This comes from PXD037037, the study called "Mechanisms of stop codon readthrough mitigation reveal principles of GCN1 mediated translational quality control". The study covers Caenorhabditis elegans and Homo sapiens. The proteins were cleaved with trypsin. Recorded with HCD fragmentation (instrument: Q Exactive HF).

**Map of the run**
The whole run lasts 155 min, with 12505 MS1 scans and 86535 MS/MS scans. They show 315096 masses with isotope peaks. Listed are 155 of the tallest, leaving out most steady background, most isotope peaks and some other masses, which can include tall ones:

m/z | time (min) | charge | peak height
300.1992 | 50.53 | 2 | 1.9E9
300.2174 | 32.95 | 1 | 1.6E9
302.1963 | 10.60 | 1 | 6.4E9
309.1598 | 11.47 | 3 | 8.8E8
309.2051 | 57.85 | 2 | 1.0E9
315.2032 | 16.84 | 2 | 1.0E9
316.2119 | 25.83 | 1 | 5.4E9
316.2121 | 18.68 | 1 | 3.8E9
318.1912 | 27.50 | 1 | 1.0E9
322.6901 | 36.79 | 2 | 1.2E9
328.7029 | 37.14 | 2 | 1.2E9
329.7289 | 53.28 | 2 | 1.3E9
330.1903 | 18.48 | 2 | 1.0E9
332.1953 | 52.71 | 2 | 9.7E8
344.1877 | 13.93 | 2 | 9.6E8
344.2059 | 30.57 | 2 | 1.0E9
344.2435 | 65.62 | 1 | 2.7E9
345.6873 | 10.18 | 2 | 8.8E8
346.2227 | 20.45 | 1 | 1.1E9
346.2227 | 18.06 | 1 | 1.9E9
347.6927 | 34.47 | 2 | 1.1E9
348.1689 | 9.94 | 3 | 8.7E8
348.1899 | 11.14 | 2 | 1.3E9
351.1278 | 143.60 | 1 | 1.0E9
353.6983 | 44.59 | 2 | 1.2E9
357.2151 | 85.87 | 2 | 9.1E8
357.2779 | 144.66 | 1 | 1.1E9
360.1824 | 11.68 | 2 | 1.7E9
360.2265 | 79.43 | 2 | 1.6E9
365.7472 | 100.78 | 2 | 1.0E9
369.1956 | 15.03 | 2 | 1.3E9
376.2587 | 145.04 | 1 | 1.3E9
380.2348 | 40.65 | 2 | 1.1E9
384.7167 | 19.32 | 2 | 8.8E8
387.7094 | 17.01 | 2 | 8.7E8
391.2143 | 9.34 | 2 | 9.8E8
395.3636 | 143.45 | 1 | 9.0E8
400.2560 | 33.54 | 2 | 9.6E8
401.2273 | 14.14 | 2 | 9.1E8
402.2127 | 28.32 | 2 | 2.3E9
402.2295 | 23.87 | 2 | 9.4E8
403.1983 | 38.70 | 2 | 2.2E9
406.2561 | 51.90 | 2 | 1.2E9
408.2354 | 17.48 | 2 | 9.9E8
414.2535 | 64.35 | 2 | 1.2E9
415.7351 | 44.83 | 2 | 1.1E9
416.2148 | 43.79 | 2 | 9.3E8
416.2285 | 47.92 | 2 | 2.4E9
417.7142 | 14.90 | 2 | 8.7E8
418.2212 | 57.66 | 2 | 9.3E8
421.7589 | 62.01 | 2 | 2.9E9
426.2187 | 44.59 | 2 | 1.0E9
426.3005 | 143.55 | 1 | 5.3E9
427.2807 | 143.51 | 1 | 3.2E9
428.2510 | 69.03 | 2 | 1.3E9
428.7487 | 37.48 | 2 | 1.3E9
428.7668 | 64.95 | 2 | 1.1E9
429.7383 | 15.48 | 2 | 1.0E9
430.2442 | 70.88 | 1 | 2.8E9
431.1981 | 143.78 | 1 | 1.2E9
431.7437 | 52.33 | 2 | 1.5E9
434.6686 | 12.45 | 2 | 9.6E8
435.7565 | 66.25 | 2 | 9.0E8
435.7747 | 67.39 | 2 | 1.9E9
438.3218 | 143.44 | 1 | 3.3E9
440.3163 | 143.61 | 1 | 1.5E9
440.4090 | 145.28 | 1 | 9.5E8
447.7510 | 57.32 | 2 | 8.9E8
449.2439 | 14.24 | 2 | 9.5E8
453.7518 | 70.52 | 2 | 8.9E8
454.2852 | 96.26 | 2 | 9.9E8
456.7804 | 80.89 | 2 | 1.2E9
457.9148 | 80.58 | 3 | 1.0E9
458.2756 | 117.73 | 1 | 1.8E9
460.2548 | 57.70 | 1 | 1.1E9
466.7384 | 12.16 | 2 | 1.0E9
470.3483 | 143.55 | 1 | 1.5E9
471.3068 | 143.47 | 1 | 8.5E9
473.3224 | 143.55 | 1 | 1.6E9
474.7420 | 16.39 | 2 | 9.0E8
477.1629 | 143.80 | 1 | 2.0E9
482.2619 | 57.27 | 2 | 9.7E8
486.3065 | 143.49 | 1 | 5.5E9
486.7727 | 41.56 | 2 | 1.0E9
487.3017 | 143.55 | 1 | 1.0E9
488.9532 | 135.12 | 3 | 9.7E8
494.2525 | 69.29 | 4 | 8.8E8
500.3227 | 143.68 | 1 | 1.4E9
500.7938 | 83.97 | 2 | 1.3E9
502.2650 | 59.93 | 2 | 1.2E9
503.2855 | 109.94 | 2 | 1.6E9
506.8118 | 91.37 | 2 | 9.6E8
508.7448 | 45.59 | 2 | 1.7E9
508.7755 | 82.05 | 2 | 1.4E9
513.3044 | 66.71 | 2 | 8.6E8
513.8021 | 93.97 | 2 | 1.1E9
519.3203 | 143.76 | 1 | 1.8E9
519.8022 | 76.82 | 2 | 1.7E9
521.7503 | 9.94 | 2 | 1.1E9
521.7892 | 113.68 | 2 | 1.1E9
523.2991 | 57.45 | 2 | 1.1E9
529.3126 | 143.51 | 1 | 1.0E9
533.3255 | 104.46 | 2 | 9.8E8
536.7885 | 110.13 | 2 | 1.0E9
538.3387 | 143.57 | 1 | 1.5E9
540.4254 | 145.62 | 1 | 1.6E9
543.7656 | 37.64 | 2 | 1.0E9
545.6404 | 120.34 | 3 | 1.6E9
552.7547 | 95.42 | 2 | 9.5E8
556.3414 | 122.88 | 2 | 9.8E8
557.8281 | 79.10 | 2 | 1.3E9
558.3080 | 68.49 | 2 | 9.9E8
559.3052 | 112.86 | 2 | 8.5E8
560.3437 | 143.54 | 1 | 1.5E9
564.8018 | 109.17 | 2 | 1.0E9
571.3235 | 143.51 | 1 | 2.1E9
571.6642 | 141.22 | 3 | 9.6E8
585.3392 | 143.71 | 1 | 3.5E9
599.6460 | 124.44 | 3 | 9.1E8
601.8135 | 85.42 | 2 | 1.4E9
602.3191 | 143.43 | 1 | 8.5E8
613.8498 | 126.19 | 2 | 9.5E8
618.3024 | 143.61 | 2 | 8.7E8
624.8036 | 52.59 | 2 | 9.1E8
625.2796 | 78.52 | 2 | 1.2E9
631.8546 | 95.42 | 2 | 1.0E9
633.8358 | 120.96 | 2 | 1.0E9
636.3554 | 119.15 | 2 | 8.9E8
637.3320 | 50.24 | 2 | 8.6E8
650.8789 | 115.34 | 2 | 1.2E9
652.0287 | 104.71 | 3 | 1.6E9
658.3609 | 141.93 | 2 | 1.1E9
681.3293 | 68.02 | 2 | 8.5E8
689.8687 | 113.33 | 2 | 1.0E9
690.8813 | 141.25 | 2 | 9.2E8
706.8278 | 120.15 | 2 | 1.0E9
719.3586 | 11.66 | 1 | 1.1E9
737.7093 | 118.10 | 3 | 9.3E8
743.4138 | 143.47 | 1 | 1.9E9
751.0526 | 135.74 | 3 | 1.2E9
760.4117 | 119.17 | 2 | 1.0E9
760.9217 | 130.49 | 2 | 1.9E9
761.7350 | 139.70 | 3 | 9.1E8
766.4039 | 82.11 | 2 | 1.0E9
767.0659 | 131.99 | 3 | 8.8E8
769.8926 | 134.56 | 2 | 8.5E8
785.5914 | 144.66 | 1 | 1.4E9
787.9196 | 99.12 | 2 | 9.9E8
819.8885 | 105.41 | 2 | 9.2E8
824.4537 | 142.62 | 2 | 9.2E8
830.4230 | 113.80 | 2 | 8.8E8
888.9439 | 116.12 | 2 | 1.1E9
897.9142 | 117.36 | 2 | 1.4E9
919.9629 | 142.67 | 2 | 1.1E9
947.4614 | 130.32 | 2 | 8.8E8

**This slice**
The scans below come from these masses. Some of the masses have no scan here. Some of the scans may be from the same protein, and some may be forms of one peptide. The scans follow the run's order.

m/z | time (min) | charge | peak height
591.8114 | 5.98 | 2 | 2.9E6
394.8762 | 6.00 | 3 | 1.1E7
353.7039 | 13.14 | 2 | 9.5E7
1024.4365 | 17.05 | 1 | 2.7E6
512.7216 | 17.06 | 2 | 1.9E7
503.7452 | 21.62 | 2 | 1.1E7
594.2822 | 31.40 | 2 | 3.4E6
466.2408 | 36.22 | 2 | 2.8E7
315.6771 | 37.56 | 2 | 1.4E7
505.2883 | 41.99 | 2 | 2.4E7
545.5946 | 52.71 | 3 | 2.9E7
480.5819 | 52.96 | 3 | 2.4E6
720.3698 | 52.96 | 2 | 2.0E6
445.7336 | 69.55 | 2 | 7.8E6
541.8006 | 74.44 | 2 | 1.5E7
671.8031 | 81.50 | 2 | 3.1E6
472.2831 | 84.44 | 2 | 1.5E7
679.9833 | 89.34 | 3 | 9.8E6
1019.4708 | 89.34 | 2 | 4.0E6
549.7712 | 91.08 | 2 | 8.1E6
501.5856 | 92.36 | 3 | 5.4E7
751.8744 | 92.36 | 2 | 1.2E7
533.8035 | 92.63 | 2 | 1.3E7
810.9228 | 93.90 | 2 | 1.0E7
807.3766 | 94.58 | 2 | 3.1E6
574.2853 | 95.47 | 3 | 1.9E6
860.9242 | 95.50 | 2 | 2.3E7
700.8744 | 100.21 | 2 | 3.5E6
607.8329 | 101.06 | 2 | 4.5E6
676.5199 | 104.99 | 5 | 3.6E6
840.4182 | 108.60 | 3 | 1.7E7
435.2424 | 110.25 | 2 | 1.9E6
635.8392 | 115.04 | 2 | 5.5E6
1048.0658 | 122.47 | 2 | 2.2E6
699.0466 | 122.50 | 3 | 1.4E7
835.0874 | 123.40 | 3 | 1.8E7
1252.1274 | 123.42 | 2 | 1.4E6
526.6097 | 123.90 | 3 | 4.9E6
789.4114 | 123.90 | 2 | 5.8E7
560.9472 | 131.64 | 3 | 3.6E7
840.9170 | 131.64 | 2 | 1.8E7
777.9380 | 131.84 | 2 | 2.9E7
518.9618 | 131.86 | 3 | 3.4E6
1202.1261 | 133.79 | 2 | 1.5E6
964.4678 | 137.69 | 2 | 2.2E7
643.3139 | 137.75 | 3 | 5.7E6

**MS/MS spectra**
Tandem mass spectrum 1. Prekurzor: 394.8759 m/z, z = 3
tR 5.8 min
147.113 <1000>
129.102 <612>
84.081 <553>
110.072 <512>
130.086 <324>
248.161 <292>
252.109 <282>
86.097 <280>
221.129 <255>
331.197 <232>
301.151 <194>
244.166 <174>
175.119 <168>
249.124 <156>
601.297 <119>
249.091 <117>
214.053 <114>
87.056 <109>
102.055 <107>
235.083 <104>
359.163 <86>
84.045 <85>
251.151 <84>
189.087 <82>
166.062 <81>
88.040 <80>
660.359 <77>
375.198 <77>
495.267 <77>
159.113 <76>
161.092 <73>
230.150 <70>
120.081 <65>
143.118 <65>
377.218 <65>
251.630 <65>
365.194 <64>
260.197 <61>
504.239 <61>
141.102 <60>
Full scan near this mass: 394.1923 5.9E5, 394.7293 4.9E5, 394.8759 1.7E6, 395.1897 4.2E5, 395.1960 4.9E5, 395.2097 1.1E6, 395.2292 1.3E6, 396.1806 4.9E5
Sequence: NHLHSVHNPK (confidence 99%)
Ion assignments: 147.113 [y1]; 129.102 [y1-H2O]; 84.081 [imm(K-NH3)]; 110.072 [imm(H)]; 130.086 [y1-NH3]; 252.109 [b2]; 86.097 [imm(L/I)]; 244.166 [y2]; 87.056 [a1]; 235.083 [b2-NH3]; 251.151 [int HL]; 495.267 [y4]; 251.630 [b4++]; 365.194 [b3]

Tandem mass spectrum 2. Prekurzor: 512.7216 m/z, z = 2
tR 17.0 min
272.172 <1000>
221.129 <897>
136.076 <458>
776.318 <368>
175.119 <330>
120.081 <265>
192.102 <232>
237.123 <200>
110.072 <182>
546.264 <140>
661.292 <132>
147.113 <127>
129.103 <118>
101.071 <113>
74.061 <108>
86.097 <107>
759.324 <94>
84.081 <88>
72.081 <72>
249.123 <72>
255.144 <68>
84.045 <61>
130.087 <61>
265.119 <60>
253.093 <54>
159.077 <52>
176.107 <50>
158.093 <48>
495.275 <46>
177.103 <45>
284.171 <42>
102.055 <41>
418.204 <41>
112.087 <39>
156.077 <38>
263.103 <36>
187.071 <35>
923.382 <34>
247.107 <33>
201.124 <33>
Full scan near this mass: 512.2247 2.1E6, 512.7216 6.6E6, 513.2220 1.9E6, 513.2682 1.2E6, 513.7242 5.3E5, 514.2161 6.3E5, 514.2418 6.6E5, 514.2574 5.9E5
Sequence: TFDDQQDR (confidence 99%)
Ion assignments: 221.129 [a2]; 776.318 [y6]; 175.119 [y1]; 120.081 [imm(F)]; 546.264 [y4]; 661.292 [y5]; 101.071 [imm(Q)]; 74.061 [a1]; 249.123 [b2]; 84.045 [imm(Q-NH3)]; 265.119 [y4-NH3++]; 158.093 [y1-NH3]; 418.204 [y3]; 112.087 [imm(R-NH3)]; 263.103 [int FD]; 923.382 [y7]

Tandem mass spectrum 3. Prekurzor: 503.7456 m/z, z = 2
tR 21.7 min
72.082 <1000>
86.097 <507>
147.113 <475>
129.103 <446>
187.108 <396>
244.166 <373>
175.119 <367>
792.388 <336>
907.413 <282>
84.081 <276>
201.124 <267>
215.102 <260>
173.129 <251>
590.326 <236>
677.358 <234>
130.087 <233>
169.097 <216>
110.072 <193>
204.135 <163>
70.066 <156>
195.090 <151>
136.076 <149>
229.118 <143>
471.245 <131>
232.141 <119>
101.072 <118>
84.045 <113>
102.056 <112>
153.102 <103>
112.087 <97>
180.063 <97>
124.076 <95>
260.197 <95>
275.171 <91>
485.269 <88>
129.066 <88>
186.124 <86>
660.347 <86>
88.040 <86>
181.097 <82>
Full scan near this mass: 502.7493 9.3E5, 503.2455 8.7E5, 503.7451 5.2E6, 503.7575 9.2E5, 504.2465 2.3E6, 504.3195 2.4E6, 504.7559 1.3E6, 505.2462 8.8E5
Sequence: VDDSSGTIGR (confidence 99%)
Ion assignments: 72.082 [imm(V)]; 86.097 [imm(L/I)]; 187.108 [a2]; 175.119 [y1]; 792.388 [y8]; 907.413 [y9]; 215.102 [b2]; 590.326 [y6]; 677.358 [y7]; 232.141 [y2]; 112.087 [imm(R-NH3)]; 88.040 [imm(D)]

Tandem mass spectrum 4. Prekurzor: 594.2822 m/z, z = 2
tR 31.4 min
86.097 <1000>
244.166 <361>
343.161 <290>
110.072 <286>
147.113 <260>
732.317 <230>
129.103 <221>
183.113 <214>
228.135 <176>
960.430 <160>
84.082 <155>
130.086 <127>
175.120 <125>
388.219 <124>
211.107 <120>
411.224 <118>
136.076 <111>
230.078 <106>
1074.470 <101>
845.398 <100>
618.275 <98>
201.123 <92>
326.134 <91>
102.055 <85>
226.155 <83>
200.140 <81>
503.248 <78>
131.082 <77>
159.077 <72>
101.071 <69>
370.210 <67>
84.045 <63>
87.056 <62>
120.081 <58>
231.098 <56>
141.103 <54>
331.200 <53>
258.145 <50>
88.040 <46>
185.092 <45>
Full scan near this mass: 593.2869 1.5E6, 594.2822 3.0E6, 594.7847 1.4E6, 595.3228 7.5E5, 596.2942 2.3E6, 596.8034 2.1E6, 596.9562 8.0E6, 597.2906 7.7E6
Sequence: LNDLNDDGSPK (confidence 99%)
Ion assignments: 86.097 [imm(L/I)]; 244.166 [y2]; 343.161 [b3]; 147.113 [y1]; 732.317 [y7]; 129.103 [y1-H2O]; 228.135 [b2]; 960.430 [y9]; 84.082 [imm(K-NH3)]; 130.086 [y1-NH3]; 388.219 [y4]; 211.107 [b2-NH3]; 230.078 [int ND]; 1074.470 [y10]; 845.398 [y8]; 618.275 [y6]; 326.134 [b3-NH3]; 226.155 [y2-H2O]; 200.140 [a2]; 503.248 [y5]; 370.210 [y4-H2O]; 87.056 [imm(N)]; 331.200 [y3]; 88.040 [imm(D)]; 185.092 [int SP]

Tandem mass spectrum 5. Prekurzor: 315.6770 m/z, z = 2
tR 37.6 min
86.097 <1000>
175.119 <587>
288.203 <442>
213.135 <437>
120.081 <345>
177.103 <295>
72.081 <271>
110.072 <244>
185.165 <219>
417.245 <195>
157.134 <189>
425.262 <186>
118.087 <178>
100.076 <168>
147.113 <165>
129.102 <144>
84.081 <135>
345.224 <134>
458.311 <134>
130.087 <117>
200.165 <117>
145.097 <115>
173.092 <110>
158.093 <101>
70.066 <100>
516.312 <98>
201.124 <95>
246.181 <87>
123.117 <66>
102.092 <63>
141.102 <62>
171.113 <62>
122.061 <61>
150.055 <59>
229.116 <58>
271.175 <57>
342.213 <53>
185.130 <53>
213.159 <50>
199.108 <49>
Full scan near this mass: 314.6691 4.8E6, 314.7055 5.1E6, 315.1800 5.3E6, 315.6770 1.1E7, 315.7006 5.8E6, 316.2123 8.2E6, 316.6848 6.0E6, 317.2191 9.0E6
Sequence: none found

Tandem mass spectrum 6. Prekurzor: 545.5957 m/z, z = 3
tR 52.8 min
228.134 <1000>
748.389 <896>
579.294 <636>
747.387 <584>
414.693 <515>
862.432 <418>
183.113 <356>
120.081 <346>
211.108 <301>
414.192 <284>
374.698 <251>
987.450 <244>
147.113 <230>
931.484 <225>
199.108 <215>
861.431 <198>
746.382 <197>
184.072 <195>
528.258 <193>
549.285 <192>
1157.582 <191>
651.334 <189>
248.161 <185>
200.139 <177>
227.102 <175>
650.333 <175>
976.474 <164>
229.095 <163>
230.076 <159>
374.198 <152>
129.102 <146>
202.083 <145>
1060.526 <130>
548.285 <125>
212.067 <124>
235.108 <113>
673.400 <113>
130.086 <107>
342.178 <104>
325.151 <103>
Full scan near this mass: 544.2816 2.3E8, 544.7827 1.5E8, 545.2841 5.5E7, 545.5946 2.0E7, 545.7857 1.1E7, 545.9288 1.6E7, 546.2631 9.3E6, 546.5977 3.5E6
Sequence: NDFTPEEEEQIRK (confidence 99%)
Ion assignments: 579.294 [y9++]; 120.081 [imm(F)]; 147.113 [y1]; 931.484 [y7]; 1157.582 [y9]; 200.139 [y3-NH3++]; 230.076 [b2]; 129.102 [y1-H2O]; 202.083 [a2]; 1060.526 [y8]; 212.067 [b2-H2O]; 673.400 [y5]; 130.086 [y1-NH3]

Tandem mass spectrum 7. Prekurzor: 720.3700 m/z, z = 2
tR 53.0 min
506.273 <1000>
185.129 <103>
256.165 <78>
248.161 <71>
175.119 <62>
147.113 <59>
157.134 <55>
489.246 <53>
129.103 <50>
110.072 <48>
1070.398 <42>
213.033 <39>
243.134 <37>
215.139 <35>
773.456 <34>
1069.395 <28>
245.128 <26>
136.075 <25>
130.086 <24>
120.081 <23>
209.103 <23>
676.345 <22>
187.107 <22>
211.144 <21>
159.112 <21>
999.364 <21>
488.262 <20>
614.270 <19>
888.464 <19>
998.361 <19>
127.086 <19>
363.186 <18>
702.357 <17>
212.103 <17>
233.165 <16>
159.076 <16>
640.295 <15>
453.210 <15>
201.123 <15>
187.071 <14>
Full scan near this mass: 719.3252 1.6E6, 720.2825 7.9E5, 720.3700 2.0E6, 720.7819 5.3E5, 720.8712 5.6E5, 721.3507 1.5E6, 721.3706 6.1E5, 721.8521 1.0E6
Sequence: SVEHVFQHLDTK (confidence 90%)
Ion assignments: 248.161 [y2]; 147.113 [y1]; 129.103 [y1-H2O]; 110.072 [imm(H)]; 130.086 [y1-NH3]; 120.081 [imm(F)]; 187.107 [b2]; 159.112 [a2]; 888.464 [y7]; 363.186 [y3]; 453.210 [b4]

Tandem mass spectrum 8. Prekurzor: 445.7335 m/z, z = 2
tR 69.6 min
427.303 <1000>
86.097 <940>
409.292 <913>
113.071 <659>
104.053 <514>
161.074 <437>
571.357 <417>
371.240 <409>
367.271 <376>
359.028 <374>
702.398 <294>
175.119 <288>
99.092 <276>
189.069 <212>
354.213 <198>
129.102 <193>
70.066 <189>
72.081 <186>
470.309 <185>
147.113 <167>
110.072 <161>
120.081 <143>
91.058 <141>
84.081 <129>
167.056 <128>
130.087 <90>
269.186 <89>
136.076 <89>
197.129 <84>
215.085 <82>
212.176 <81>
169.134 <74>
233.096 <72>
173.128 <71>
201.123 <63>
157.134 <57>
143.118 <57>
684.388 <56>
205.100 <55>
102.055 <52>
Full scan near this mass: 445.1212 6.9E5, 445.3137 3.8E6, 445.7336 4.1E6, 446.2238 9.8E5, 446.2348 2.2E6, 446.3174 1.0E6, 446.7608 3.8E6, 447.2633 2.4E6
Sequence: GMMTVPVR (confidence 99%)
Ion assignments: 104.053 [imm(M)]; 161.074 [a2]; 571.357 [y5]; 371.240 [y3]; 702.398 [y6]; 175.119 [y1]; 189.069 [b2]; 354.213 [y3-NH3]; 70.066 [imm(P)]; 72.081 [imm(V)]; 470.309 [y4]; 684.388 [y6-H2O]

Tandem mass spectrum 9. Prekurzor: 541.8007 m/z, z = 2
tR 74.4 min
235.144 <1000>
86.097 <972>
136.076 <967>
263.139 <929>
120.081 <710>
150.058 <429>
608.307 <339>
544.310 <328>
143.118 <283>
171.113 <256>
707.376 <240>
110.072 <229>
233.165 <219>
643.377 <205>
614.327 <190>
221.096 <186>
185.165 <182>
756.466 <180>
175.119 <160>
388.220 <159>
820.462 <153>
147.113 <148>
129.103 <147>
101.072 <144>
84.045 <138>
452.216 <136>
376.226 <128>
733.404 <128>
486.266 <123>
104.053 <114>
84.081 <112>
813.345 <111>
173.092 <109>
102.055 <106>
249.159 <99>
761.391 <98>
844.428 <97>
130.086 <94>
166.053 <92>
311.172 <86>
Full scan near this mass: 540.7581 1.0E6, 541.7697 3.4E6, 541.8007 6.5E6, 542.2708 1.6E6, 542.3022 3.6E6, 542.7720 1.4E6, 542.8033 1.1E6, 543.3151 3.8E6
Sequence: VYIVGVGM(+15.99)TK (confidence 99%)
Ion assignments: 235.144 [a2]; 86.097 [imm(L/I)]; 136.076 [imm(Y)]; 263.139 [b2]; 608.307 [y6]; 544.310 [y6-CH4SO]; 707.376 [y7]; 643.377 [y7-CH4SO]; 756.466 [y8-CH4SO]; 388.220 [y4-CH4SO]; 820.462 [y8]; 147.113 [y1]; 129.103 [y1-H2O]; 452.216 [y4]; 376.226 [b3]; 104.053 [imm(M)]; 84.081 [imm(K-NH3)]; 130.086 [y1-NH3]

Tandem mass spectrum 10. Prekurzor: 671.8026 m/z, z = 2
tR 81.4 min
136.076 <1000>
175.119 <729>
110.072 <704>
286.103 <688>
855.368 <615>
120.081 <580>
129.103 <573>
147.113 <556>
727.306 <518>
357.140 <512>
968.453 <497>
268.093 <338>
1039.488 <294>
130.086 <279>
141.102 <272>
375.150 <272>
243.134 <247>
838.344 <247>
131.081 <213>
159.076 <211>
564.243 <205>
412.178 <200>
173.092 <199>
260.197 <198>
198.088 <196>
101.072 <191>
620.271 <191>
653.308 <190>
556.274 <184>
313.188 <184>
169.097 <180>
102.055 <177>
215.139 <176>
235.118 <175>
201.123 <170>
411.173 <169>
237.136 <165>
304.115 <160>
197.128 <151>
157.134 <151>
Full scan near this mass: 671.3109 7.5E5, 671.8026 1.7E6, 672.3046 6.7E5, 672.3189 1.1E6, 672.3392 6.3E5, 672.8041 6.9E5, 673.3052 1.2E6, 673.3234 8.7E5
Sequence: unknown

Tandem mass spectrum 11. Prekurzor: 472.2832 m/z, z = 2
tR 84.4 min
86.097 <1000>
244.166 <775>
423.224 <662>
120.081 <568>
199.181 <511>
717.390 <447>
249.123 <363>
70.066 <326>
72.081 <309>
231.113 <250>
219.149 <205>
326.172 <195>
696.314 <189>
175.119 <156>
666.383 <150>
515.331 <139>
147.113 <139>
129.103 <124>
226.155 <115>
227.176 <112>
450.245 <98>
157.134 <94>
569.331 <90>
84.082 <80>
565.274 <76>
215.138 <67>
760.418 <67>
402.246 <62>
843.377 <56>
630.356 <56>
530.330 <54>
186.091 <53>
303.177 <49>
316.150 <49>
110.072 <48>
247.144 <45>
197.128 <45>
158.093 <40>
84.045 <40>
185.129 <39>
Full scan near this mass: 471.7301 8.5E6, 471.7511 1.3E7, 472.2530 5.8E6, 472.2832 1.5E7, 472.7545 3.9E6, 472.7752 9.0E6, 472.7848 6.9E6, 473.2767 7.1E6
Sequence: LISDLVAGR (confidence 99%)
Ion assignments: 86.097 [imm(L/I)]; 199.181 [a2]; 717.390 [y7]; 72.081 [imm(V)]; 175.119 [y1]; 515.331 [y5]; 227.176 [b2]; 402.246 [y4]; 630.356 [y6]; 303.177 [y3]; 316.150 [int ISD]; 158.093 [y1-NH3]

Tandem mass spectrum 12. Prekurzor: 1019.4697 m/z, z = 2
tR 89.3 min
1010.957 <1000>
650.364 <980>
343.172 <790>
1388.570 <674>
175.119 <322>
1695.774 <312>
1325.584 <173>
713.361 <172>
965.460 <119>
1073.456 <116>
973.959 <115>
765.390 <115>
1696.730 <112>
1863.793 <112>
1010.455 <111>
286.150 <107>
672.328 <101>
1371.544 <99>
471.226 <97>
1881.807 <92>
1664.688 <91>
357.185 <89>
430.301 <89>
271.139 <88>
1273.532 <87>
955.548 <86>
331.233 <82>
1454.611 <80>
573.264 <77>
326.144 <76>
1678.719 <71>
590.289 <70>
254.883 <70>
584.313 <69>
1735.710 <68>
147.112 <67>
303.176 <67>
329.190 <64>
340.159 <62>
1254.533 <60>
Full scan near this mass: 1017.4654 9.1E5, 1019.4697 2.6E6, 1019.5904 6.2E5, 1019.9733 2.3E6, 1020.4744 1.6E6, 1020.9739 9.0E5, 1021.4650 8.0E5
Sequence: RADQIEAC(+57.02)EAEDYLAQR (confidence 99%)
Ion assignments: 1010.957 [prec-NH3++]; 650.364 [y5]; 343.172 [b3]; 1388.570 [b12]; 175.119 [y1]; 1695.774 [y14]; 1325.584 [y11]; 713.361 [b6]; 965.460 [y8]; 1073.456 [b9]; 765.390 [y6]; 1863.793 [b16]; 1010.455 [prec-H2O++]; 286.150 [y2-NH3]; 1371.544 [b12-NH3]; 471.226 [b4]; 1881.807 [y16]; 357.185 [y3-NH3]; 1273.532 [b11]; 1454.611 [y12]; 326.144 [b3-NH3]; 1678.719 [y14-NH3]; 584.313 [b5]; 303.176 [y2]; 1254.533 [y10]

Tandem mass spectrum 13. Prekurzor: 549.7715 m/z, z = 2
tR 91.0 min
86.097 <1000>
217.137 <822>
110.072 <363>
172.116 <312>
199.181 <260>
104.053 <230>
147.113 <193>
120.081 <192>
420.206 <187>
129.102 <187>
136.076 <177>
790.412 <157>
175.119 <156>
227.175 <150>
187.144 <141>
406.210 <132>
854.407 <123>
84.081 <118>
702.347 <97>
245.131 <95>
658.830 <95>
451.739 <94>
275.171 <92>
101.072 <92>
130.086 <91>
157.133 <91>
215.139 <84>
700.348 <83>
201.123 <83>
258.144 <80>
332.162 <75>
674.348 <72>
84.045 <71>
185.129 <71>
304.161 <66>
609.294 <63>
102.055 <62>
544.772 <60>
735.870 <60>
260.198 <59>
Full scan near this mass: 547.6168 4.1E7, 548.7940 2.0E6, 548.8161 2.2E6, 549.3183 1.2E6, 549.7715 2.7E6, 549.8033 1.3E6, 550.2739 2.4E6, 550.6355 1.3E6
Sequence: MIGFDM(+15.99)IQK (confidence 90%)
Ion assignments: 86.097 [imm(L/I)]; 217.137 [a2]; 104.053 [imm(M)]; 147.113 [y1]; 120.081 [imm(F)]; 129.102 [y1-H2O]; 790.412 [y7-CH4SO]; 854.407 [y7]; 84.081 [imm(K-NH3)]; 245.131 [b2]; 275.171 [y2]; 101.072 [imm(Q)]; 130.086 [y1-NH3]; 258.144 [y2-NH3]; 84.045 [imm(Q-NH3)]

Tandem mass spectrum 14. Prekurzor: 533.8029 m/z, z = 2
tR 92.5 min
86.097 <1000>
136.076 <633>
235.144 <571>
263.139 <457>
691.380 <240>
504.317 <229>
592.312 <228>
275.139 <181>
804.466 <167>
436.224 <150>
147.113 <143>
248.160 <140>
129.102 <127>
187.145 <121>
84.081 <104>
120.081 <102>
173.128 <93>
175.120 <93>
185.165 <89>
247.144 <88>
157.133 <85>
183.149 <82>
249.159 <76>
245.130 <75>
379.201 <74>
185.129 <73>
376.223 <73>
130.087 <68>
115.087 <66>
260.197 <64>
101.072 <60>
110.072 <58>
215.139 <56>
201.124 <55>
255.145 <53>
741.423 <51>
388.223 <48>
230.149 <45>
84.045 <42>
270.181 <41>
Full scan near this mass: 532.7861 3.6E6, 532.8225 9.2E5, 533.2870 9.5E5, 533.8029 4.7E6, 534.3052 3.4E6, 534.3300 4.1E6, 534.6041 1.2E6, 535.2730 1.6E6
Against scan 9, this peptide measures about 16.00 Da lighter. Recurring here: that scan's b2, b3 and y1. Shifted by that mass: that scan's y4 to 436.224, y6 to 592.312, y7 to 691.380, y8 to 804.466.
Sequence: VYIVGVGMTK (confidence 99%)
Ion assignments: 86.097 [imm(L/I)]; 136.076 [imm(Y)]; 235.144 [a2]; 263.139 [b2]; 691.380 [y7]; 592.312 [y6]; 804.466 [y8]; 436.224 [y4]; 147.113 [y1]; 248.160 [y2]; 129.102 [y1-H2O]; 84.081 [imm(K-NH3)]; 245.130 [b2-H2O]; 379.201 [y3]; 376.223 [b3]; 130.087 [y1-NH3]; 230.149 [y2-H2O]; 270.181 [int IVG]

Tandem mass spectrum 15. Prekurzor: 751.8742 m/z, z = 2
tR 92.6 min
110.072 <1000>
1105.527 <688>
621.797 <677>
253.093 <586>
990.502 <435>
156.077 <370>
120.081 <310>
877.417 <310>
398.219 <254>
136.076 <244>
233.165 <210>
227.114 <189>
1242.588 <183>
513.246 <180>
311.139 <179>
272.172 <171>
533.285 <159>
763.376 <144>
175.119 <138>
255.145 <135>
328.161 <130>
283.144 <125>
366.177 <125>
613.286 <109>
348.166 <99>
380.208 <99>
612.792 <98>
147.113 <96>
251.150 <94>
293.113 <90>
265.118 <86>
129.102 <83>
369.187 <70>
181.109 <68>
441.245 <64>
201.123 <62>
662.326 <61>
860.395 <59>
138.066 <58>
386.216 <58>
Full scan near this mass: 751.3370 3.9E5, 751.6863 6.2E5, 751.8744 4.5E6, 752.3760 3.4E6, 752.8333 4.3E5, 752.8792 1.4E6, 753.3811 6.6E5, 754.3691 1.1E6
Sequence: FLHDLNTEFNPR (confidence 99%)
Ion assignments: 110.072 [imm(H)]; 1105.527 [y9]; 621.797 [y10++]; 253.093 [int HD]; 990.502 [y8]; 120.081 [imm(F)]; 877.417 [y7]; 398.219 [b3]; 233.165 [a2]; 1242.588 [y10]; 513.246 [b4]; 272.172 [y2]; 533.285 [y4]; 763.376 [y6]; 175.119 [y1]; 255.145 [y2-NH3]; 366.177 [int LHD]; 613.286 [y10-NH3++]; 380.208 [b3-H2O]; 612.792 [y10-H2O++]; 251.150 [int LH]; 369.187 [y3-NH3]; 662.326 [y5]; 860.395 [y7-NH3]; 386.216 [y3]

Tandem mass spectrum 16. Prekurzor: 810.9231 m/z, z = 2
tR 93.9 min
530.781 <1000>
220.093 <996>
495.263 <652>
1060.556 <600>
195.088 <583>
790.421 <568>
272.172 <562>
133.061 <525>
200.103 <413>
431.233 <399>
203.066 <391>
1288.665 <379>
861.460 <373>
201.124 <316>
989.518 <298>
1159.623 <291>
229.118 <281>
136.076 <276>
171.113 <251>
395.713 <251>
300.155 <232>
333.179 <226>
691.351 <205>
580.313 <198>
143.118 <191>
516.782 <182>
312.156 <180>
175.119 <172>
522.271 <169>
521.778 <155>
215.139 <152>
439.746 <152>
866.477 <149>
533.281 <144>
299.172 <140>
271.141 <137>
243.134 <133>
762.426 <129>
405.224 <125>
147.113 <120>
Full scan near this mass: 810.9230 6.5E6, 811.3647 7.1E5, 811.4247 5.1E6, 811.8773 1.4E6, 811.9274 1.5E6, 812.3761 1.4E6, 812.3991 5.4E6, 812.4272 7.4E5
Sequence: GHPIGATGVAQAVELSN (confidence 99%)
Ion assignments: 530.781 [b12++]; 220.093 [y2]; 495.263 [b11++]; 1060.556 [b12]; 195.088 [b2]; 790.421 [b9]; 133.061 [y1]; 200.103 [int AQ]; 431.233 [b10++]; 203.066 [y2-NH3]; 1288.665 [b14]; 861.460 [b10]; 201.124 [int LS]; 989.518 [b11]; 1159.623 [b13]; 229.118 [int VE]; 171.113 [int IG]; 395.713 [b9++]; 300.155 [int AVE]; 333.179 [y3]; 691.351 [b8]; 580.313 [b13++]; 143.118 [int IG-CO]; 522.271 [b12-NH3++]; 521.778 [b12-H2O++]; 215.139 [int EL-CO]; 533.281 [b6]; 299.172 [int VAQ]; 271.141 [int AQA]; 243.134 [int EL]; 762.426 [a9]; 405.224 [b4]

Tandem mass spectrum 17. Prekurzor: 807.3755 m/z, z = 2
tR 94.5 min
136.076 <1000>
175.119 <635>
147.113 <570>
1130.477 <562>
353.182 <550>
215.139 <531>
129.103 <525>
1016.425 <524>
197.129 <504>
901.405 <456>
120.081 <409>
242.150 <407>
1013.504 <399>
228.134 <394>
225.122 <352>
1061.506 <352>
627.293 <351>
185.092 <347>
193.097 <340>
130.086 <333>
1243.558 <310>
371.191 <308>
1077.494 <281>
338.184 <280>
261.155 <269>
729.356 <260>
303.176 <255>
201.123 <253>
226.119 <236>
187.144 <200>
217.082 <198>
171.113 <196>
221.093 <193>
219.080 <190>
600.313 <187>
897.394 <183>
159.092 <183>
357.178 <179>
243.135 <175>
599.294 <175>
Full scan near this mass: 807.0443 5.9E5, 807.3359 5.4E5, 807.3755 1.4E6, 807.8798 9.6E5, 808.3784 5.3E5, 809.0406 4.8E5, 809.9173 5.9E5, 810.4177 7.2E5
Sequence: ELQLNN(+0.98)GDEYVYR (confidence 99%)
Ion assignments: 136.076 [imm(Y)]; 175.119 [y1]; 1130.477 [y9]; 353.182 [b3-H2O]; 215.139 [a2]; 1016.425 [y8]; 901.405 [y7]; 242.150 [int LQ]; 228.134 [int LN]; 225.122 [b2-H2O]; 1243.558 [y10]; 371.191 [b3]; 338.184 [y2]; 729.356 [y5]; 600.313 [y4]; 243.135 [b2]

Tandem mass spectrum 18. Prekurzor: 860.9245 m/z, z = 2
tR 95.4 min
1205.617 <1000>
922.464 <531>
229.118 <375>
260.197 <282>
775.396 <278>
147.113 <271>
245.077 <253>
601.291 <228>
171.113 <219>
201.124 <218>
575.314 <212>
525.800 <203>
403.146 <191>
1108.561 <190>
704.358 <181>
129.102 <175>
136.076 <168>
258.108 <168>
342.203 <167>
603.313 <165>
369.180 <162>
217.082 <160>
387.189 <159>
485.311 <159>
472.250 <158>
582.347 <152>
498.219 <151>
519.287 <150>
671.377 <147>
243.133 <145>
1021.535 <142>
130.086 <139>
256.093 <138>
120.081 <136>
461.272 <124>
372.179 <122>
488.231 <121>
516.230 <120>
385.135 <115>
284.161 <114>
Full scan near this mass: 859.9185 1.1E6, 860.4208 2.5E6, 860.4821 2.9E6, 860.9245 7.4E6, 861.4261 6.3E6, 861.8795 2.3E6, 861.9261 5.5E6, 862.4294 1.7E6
Sequence: LGTDEPSVFAENSNIK (confidence 99%)
Ion assignments: 1205.617 [y11]; 922.464 [y8]; 260.197 [y2]; 775.396 [y7]; 147.113 [y1]; 245.077 [int DE]; 171.113 [b2]; 575.314 [y5]; 403.146 [int GTDE]; 1108.561 [y10]; 704.358 [y6]; 129.102 [y1-H2O]; 603.313 [y11++]; 369.180 [b4-H2O]; 217.082 [int TD]; 387.189 [b4]; 498.219 [b5-H2O]; 1021.535 [y9]; 130.086 [y1-NH3]; 120.081 [imm(F)]; 461.272 [y4]; 516.230 [b5]; 284.161 [int PSV]

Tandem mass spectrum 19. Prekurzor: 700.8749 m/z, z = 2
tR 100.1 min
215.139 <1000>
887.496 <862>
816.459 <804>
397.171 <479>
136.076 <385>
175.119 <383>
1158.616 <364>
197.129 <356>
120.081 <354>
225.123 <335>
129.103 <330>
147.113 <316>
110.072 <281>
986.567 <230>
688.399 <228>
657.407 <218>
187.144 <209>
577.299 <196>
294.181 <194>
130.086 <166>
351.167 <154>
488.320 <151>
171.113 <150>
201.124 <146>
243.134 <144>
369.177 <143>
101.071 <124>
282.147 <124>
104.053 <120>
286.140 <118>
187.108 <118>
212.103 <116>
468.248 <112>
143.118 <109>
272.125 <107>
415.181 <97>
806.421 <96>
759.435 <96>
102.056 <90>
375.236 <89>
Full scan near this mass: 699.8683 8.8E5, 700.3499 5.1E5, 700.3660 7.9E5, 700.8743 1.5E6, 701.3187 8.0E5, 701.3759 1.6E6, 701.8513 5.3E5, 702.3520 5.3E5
Sequence: EIGDVAGAAEITVR (confidence 99%)
Ion assignments: 215.139 [a2]; 887.496 [y9]; 816.459 [y8]; 397.171 [b4-H2O]; 175.119 [y1]; 1158.616 [y12]; 225.123 [b2-H2O]; 986.567 [y10]; 688.399 [y6]; 488.320 [y4]; 171.113 [int IG]; 201.124 [int TV]; 243.134 [b2]; 282.147 [b3-H2O]; 286.140 [int IGD]; 143.118 [int IG-CO]; 272.125 [int GDV]; 415.181 [b4]; 759.435 [y7]; 102.056 [a1]; 375.236 [y3]

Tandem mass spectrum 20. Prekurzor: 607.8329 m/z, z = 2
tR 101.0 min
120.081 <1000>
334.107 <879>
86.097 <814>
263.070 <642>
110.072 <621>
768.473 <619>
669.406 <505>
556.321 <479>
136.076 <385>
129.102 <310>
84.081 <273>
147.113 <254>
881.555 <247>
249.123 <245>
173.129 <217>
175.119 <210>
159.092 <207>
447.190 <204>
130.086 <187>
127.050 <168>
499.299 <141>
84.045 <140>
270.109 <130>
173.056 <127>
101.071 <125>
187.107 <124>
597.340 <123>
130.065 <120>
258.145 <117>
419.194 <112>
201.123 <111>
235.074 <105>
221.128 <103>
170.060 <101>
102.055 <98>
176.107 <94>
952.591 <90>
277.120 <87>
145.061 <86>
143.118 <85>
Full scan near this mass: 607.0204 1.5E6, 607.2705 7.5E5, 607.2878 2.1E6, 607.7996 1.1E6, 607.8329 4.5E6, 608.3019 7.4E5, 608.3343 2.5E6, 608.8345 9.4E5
Sequence: M(+15.99)DAIVIGPGLGR (confidence 99%)
Ion assignments: 334.107 [b3]; 86.097 [imm(L/I)]; 263.070 [b2]; 768.473 [y8]; 669.406 [y7]; 556.321 [y6]; 881.555 [y9]; 175.119 [y1]; 447.190 [b4]; 499.299 [y5]; 270.109 [b3-CH4SO]; 419.194 [a4]; 235.074 [a2]; 952.591 [y10]

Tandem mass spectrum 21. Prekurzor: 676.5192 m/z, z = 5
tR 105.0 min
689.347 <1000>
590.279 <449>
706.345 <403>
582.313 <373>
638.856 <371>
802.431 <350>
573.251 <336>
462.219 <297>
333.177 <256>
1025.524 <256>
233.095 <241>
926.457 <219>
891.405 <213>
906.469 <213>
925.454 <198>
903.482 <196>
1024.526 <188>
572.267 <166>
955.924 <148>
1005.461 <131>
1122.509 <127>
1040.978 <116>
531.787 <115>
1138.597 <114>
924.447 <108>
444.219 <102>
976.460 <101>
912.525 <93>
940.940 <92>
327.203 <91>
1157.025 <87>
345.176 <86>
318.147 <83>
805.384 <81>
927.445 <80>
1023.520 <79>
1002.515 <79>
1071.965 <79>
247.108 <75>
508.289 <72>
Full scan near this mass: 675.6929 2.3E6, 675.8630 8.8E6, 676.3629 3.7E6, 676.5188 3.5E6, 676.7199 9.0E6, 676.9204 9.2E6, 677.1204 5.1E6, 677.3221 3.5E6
Sequence: no peptide assigned

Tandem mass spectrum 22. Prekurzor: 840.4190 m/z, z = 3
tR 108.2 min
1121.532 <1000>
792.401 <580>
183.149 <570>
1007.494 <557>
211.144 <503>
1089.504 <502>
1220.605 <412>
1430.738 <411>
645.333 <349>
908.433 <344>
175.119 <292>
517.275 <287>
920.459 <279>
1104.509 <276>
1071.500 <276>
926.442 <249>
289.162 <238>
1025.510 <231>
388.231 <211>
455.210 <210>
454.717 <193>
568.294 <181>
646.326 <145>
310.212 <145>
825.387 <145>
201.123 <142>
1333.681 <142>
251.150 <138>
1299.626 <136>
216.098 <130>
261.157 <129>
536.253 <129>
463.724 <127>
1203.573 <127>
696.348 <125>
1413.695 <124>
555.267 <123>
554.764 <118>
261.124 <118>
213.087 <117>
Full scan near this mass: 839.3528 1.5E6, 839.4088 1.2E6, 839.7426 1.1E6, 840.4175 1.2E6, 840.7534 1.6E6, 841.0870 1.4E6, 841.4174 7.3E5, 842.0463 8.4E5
Sequence: LHGM(+15.99)IQETYPLVNSQFQEVNR (confidence 99%)
Ion assignments: 1121.532 [y9]; 792.401 [y6]; 183.149 [int PL-CO]; 1007.494 [y8]; 211.144 [int PL]; 1089.504 [b9]; 1220.605 [y10]; 1430.738 [y12]; 645.333 [y5]; 908.433 [b8-H2O]; 175.119 [y1]; 517.275 [y4]; 920.459 [y7]; 1104.509 [y9-NH3]; 1071.500 [b9-H2O]; 926.442 [b8]; 289.162 [y2]; 1025.510 [b9-CH4SO]; 388.231 [y3]; 455.210 [b4]; 454.717 [b8-H2O++]; 568.294 [b5]; 310.212 [int PLV]; 825.387 [b7]; 1333.681 [y11]; 251.150 [b2]; 1299.626 [b11]; 216.098 [int SQ]; 536.253 [b9-H2O++]; 463.724 [b8++]; 1203.573 [y20++]; 696.348 [b6]; 1413.695 [y12-NH3]; 261.124 [int YP]

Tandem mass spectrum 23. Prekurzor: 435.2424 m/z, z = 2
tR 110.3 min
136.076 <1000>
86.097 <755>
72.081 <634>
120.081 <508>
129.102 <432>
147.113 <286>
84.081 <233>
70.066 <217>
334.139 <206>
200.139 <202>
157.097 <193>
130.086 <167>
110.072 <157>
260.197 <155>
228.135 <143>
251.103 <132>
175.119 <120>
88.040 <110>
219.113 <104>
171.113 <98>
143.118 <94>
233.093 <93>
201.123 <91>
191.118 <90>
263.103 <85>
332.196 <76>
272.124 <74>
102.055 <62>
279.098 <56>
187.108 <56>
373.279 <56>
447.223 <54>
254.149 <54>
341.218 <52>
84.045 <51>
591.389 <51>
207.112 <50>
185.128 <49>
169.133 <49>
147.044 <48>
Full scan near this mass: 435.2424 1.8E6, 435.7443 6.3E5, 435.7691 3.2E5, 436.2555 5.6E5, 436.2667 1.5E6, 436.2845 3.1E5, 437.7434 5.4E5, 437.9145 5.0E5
Sequence: YDFALLK (confidence 95%)
Ion assignments: 136.076 [imm(Y)]; 86.097 [imm(L/I)]; 120.081 [imm(F)]; 129.102 [y1-H2O]; 147.113 [y1]; 84.081 [imm(K-NH3)]; 334.139 [int DFA]; 130.086 [y1-NH3]; 260.197 [y2]; 251.103 [a2]; 88.040 [imm(D)]; 219.113 [int FA]; 191.118 [int FA-CO]; 263.103 [int DF]; 332.196 [int FAL]; 279.098 [b2]; 373.279 [y3]; 447.223 [int DFAL]; 591.389 [y5]; 185.128 [int AL]

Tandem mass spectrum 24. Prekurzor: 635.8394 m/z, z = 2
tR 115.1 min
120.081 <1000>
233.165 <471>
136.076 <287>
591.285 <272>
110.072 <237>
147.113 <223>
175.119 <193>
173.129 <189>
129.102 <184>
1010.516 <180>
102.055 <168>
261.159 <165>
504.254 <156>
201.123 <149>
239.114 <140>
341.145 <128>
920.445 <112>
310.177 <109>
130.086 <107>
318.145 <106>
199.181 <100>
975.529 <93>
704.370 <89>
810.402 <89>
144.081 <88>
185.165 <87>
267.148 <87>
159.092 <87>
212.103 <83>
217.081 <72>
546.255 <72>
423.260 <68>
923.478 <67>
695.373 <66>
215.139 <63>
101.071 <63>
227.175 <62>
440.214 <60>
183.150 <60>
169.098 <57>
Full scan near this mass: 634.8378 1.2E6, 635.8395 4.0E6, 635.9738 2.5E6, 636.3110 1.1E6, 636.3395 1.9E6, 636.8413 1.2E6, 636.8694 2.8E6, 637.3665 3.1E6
Sequence: IFSLDNSALYK (confidence 99%)
Ion assignments: 120.081 [imm(F)]; 233.165 [a2]; 136.076 [imm(Y)]; 147.113 [y1]; 173.129 [int SL-CO]; 129.102 [y1-H2O]; 1010.516 [y9]; 261.159 [b2]; 201.123 [int SL]; 310.177 [y2]; 130.086 [y1-NH3]; 810.402 [y7]; 423.260 [y3]; 923.478 [y8]; 695.373 [y6]

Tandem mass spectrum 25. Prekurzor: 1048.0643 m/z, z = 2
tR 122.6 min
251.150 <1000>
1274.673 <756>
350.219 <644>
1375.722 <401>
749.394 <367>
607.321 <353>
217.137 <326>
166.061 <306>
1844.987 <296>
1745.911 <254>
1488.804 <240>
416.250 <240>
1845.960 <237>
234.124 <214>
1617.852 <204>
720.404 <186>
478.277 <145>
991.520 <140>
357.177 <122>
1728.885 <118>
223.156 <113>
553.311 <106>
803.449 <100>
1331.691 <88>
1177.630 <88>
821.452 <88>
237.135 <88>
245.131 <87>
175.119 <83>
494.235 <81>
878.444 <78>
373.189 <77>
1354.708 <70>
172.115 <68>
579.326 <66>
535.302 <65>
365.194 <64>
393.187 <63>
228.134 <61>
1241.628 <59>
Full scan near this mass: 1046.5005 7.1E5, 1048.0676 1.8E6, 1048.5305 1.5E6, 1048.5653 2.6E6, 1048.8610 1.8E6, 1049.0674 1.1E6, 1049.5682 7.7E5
Sequence: IHVQEITPSVIEPSYGIGR (confidence 99%)
Ion assignments: 251.150 [b2]; 1274.673 [y12]; 350.219 [b3]; 1375.722 [y13]; 749.394 [y7]; 607.321 [b5]; 1844.987 [y17]; 1745.911 [y16]; 1488.804 [y14]; 1845.960 [b17-H2O]; 1617.852 [y15]; 720.404 [b6]; 478.277 [b4]; 991.520 [y9]; 357.177 [int VQE]; 1728.885 [y16-NH3]; 223.156 [a2]; 803.449 [b7-H2O]; 1177.630 [y11]; 821.452 [b7]; 237.135 [int HV]; 175.119 [y1]; 494.235 [int HVQE]; 878.444 [y8]; 579.326 [a5]; 365.194 [int HVQ]; 228.134 [int VQ]

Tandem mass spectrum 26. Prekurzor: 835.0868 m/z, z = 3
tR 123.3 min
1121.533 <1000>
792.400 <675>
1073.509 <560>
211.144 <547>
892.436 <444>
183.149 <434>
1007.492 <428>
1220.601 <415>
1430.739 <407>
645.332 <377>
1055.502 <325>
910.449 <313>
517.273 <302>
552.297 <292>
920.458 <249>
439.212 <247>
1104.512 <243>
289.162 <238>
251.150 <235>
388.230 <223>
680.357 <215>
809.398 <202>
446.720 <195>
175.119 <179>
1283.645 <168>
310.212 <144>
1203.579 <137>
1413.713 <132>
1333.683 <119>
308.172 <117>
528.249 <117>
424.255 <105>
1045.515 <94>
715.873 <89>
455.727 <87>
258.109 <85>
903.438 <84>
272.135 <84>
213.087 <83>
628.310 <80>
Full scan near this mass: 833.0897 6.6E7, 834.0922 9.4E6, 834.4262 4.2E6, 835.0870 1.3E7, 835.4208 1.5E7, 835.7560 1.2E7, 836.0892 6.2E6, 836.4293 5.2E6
Compared with scan 22, this peptide measures about 16.00 Da lighter. Recurring here: scan 22's y5, y6, y7, y8, y9, y10, y11 and y12. Moved by the same mass: that scan's b4 to 439.212, b5 to 552.297, b6 to 680.357, b7 to 809.398, b8 to 910.449.
Sequence: LHGMIQETYPLVNSQFQEVNR (confidence 99%)
Ion assignments: 1121.533 [y9]; 792.400 [y6]; 1073.509 [b9]; 211.144 [int PL]; 892.436 [b8-H2O]; 183.149 [int PL-CO]; 1007.492 [y8]; 1220.601 [y10]; 1430.739 [y12]; 645.332 [y5]; 1055.502 [b9-H2O]; 910.449 [b8]; 517.273 [y4]; 552.297 [b5]; 920.458 [y7]; 439.212 [b4]; 1104.512 [y9-NH3]; 289.162 [y2]; 251.150 [b2]; 388.230 [y3]; 680.357 [b6]; 809.398 [b7]; 446.720 [b8-H2O++]; 175.119 [y1]; 1283.645 [b11]; 310.212 [int PLV]; 1203.579 [y10-NH3]; 1413.713 [y12-NH3]; 1333.683 [y11]; 308.172 [b3]; 528.249 [b9-H2O++]; 424.255 [int PLVN]; 1045.515 [a9]; 715.873 [y12++]; 455.727 [b8++]; 258.109 [int QE]; 903.438 [y7-NH3]; 272.135 [y2-NH3]; 628.310 [y5-NH3]

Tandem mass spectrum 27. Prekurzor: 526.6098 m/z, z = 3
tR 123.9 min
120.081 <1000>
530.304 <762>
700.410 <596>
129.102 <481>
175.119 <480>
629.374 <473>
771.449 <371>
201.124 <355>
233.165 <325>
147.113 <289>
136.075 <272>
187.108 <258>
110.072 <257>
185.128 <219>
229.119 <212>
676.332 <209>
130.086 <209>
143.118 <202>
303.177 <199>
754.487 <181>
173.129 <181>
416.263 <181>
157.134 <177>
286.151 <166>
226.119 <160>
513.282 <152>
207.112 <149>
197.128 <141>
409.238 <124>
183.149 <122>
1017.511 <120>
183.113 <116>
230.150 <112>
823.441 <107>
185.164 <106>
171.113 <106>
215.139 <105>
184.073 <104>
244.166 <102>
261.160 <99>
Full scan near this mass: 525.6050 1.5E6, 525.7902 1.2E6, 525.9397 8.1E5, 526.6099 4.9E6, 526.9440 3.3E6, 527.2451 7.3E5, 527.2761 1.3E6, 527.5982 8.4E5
Sequence: LFGGSVDMAAVNIQR (confidence 99%)
Ion assignments: 120.081 [imm(F)]; 530.304 [y4]; 700.410 [y6]; 175.119 [y1]; 629.374 [y5]; 771.449 [y7]; 233.165 [a2]; 187.108 [int SV]; 676.332 [b7]; 143.118 [int AV-CO]; 303.177 [y2]; 416.263 [y3]; 286.151 [y2-NH3]; 513.282 [y4-NH3]; 1017.511 [y9]; 171.113 [int AV]; 261.160 [b2]

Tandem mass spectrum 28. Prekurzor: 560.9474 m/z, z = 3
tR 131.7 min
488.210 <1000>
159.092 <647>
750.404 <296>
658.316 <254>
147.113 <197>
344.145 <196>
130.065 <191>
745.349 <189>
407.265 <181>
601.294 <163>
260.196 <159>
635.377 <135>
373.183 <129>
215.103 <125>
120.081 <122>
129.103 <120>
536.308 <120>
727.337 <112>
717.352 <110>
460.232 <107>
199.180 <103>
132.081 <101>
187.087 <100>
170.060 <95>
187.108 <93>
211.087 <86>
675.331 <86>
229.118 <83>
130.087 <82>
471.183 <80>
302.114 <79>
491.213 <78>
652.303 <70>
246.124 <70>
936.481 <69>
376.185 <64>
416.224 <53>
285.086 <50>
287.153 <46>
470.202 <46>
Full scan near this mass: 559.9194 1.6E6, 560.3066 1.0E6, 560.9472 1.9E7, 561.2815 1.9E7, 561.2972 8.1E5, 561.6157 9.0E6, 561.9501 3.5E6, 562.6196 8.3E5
Sequence: RTDDIGSWDVEFLK (confidence 99%)
Ion assignments: 488.210 [b4]; 159.092 [imm(W)]; 750.404 [y6]; 658.316 [b6]; 147.113 [y1]; 344.145 [int DDI]; 745.349 [b7]; 407.265 [y3]; 601.294 [b5]; 260.196 [y2]; 635.377 [y5]; 373.183 [b3]; 215.103 [int DV]; 120.081 [imm(F)]; 129.103 [y1-H2O]; 536.308 [y4]; 727.337 [b7-H2O]; 717.352 [a7]; 460.232 [y7-NH3++]; 187.108 [int DV-CO]; 229.118 [int DI]; 130.087 [y1-NH3]; 471.183 [b4-NH3]; 302.114 [int WD]; 491.213 [int DVEF]; 936.481 [y7]; 376.185 [int VEF]; 470.202 [b4-H2O]

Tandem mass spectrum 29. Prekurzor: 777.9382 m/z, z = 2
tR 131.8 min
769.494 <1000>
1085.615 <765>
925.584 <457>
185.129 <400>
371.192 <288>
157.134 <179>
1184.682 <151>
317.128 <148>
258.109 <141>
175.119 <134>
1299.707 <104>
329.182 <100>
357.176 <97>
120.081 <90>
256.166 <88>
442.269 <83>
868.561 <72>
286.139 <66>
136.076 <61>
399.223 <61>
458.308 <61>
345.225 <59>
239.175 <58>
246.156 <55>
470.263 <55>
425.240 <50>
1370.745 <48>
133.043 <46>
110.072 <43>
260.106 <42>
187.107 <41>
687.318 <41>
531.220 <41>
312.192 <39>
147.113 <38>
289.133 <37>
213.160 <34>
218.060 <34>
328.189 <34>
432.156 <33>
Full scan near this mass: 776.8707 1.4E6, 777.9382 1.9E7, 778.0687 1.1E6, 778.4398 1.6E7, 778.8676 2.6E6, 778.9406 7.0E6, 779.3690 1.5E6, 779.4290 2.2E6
Sequence: LAADVC(+57.02)GVPTIIVAR (confidence 99%)
Ion assignments: 769.494 [y7]; 1085.615 [y10]; 925.584 [y9]; 185.129 [b2]; 371.192 [b4]; 157.134 [a2]; 1184.682 [y11]; 317.128 [int VC(+57.02)G]; 258.109 [int AAD]; 175.119 [y1]; 1299.707 [y12]; 357.176 [int AADV]; 256.166 [b3]; 442.269 [a5]; 868.561 [y8]; 286.139 [int ADV]; 458.308 [y4]; 345.225 [y3]; 246.156 [y2]; 470.263 [b5]; 1370.745 [y13]; 133.043 [imm(C(cam))]; 260.106 [int VC(+57.02)]; 687.318 [b7]; 312.192 [int PTI]; 213.160 [int IV]; 218.060 [int C(+57.02)G]; 432.156 [int DVC(+57.02)G]

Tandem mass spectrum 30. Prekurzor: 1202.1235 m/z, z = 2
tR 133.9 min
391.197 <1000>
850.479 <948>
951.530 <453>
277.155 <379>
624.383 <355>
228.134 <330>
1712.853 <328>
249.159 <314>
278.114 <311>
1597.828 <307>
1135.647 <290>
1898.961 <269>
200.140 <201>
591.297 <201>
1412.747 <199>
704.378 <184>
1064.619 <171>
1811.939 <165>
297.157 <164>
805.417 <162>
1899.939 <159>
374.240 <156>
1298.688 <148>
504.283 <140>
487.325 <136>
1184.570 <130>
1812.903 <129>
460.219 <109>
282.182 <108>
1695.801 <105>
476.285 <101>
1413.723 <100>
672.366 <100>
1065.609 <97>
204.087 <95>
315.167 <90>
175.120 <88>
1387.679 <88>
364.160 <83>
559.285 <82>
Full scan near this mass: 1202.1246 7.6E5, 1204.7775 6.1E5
Sequence: LYNLSVDGQNYALTPEHLNIK via the M+1 peak (confidence 99%)
Ion assignments: 391.197 [b3]; 850.479 [y7]; 951.530 [y8]; 277.155 [b2]; 624.383 [y5]; 228.134 [int NL]; 1712.853 [y15]; 249.159 [a2]; 278.114 [int YN]; 1597.828 [y14]; 1135.647 [y10]; 1898.961 [y17]; 200.140 [int NL-CO]; 1412.747 [y12]; 704.378 [int PEHLNI]; 1064.619 [y9]; 1811.939 [y16]; 297.157 [int NLS-H2O]; 805.417 [b7]; 374.240 [y3]; 504.283 [b4]; 487.325 [y4]; 476.285 [a4]; 672.366 [b6-H2O]; 315.167 [int NLS]; 364.160 [int PEH]

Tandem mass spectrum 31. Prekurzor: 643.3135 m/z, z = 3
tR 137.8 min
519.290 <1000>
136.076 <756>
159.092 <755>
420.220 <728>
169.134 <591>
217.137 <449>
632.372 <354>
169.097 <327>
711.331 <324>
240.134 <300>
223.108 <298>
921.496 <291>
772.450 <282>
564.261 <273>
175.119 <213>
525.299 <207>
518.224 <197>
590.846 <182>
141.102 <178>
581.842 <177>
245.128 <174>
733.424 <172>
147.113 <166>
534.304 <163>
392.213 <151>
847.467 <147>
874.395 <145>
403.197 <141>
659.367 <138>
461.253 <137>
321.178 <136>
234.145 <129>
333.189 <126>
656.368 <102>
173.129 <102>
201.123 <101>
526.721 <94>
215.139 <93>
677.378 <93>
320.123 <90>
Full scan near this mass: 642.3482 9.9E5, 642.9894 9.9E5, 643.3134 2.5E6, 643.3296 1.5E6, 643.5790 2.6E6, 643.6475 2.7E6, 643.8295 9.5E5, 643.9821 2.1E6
Sequence: LMPAAYDDGFNTLVSASR (confidence 90%)
Ion assignments: 519.290 [y5]; 136.076 [imm(Y)]; 420.220 [y4]; 217.137 [a2]; 632.372 [y6]; 169.097 [int PA]; 240.134 [int PAA]; 175.119 [y1]; 518.224 [int PAAYD]; 141.102 [int PA-CO]; 733.424 [y7]; 847.467 [y8]; 403.197 [y4-NH3]; 333.189 [y3]; 215.139 [int TL]; 320.123 [int DGF]

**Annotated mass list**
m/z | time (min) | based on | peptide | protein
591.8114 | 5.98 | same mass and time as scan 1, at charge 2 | NHLHSVHNPK | daf-22
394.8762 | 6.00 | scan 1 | NHLHSVHNPK | daf-22
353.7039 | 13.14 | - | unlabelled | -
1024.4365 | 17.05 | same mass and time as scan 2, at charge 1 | TFDDQQDR | skpo-1
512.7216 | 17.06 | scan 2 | TFDDQQDR | skpo-1
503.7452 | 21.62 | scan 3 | VDDSSGTIGR | gars-1
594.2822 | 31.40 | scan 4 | LNDLNDDGSPK | CUB_2 domain-containing protein (P91369)
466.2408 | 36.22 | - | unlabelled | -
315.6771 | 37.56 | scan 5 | unlabelled | -
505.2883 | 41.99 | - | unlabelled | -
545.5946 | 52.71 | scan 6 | NDFTPEEEEQIRK | skr-1
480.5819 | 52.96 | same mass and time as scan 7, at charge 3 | SVEHVFQHLDTK | klp-18
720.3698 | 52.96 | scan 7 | SVEHVFQHLDTK | klp-18
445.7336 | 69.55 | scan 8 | GMMTVPVR | skpo-1
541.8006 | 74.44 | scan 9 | VYIVGVGM(+15.99)TK | daf-22
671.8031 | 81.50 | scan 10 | unlabelled | -
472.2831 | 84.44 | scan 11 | LISDLVAGR | gars-1
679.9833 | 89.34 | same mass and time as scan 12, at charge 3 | RADQIEAC(+57.02)EAEDYLAQR | icl-1
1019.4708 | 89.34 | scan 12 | RADQIEAC(+57.02)EAEDYLAQR | icl-1
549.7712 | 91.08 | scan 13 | MIGFDM(+15.99)IQK | daf-22
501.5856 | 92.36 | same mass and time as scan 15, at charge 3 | FLHDLNTEFNPR | icl-1
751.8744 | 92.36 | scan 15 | FLHDLNTEFNPR | icl-1
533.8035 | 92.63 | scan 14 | VYIVGVGMTK | daf-22
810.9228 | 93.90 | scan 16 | GHPIGATGVAQAVELSN | daf-22
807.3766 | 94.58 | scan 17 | ELQLNN(+0.98)GDEYVYR | Insulin-degrading enzyme (O16249)
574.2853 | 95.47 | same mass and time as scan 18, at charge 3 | LGTDEPSVFAENSNIK | daf-22
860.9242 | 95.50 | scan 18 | LGTDEPSVFAENSNIK | daf-22
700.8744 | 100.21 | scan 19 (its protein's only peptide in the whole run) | EIGDVAGAAEITVR | ttb-1 (rests on one peptide)
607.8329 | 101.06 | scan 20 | M(+15.99)DAIVIGPGLGR | R107.2
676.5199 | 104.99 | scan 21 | unlabelled | -
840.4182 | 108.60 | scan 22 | LHGM(+15.99)IQETYPLVNSQFQEVNR | skpo-1
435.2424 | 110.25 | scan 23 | YDFALLK | klp-18
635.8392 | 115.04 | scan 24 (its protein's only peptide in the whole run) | IFSLDNSALYK | hst-1 (rests on one peptide)
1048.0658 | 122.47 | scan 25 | IHVQEITPSVIEPSYGIGR | gars-1
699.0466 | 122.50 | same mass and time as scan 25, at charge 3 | IHVQEITPSVIEPSYGIGR | gars-1
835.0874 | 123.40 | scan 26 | LHGMIQETYPLVNSQFQEVNR | skpo-1
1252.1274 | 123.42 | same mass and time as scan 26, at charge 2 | LHGMIQETYPLVNSQFQEVNR | skpo-1
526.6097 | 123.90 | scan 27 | LFGGSVDMAAVNIQR | skpo-1
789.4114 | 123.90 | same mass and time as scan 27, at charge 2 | LFGGSVDMAAVNIQR | skpo-1
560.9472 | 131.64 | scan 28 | RTDDIGSWDVEFLK | skr-1
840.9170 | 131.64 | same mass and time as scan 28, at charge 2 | RTDDIGSWDVEFLK | skr-1
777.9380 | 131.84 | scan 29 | LAADVC(+57.02)GVPTIIVAR | icl-1
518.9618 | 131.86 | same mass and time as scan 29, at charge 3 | LAADVC(+57.02)GVPTIIVAR | icl-1
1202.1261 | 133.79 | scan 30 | LYNLSVDGQNYALTPEHLNIK via the M+1 peak | gars-1
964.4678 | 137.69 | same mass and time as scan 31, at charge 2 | LMPAAYDDGFNTLVSASR | skpo-1
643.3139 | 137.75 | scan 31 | LMPAAYDDGFNTLVSASR | skpo-1

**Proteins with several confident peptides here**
- Scans 1, 9, 13, 14, 16 and 18: 5 peptides of Non-specific lipid-transfer protein-like 2 (daf-22, G5EDP2). These scans cover residues 8-17, 184-193, 256-280 and 351-367 of its 412 residues.
- Scans 2, 8, 22, 26, 27 and 31: 5 peptides of Peroxidase skpo-1 (skpo-1, Q20616). These scans cover residues 75-82, 168-185, 427-447, 470-477 and 490-504 of its 655 residues.
- Scans 3, 11, 25 and 30: 4 peptides of Glycine--tRNA ligase (gars-1, Q10039). These scans cover residues 549-569, 575-593, 657-666 and 715-723 of its 742 residues.
- Scans 6 and 28: 2 peptides of Skp1-related protein (skr-1, G5ECU1). These scans cover residues 95-108 and 157-169 of its 176 residues.
- Scans 7 and 23: 2 peptides of Kinesin motor domain-containing protein (klp-18, G5EBX0). These scans cover residues 110-121 and 402-408 of its 932 residues.
- Scans 12, 15 and 29: 3 peptides of Bifunctional glyoxylate cycle protein (icl-1, Q10663). These scans cover residues 127-143, 213-227 and 464-475 of its 968 residues.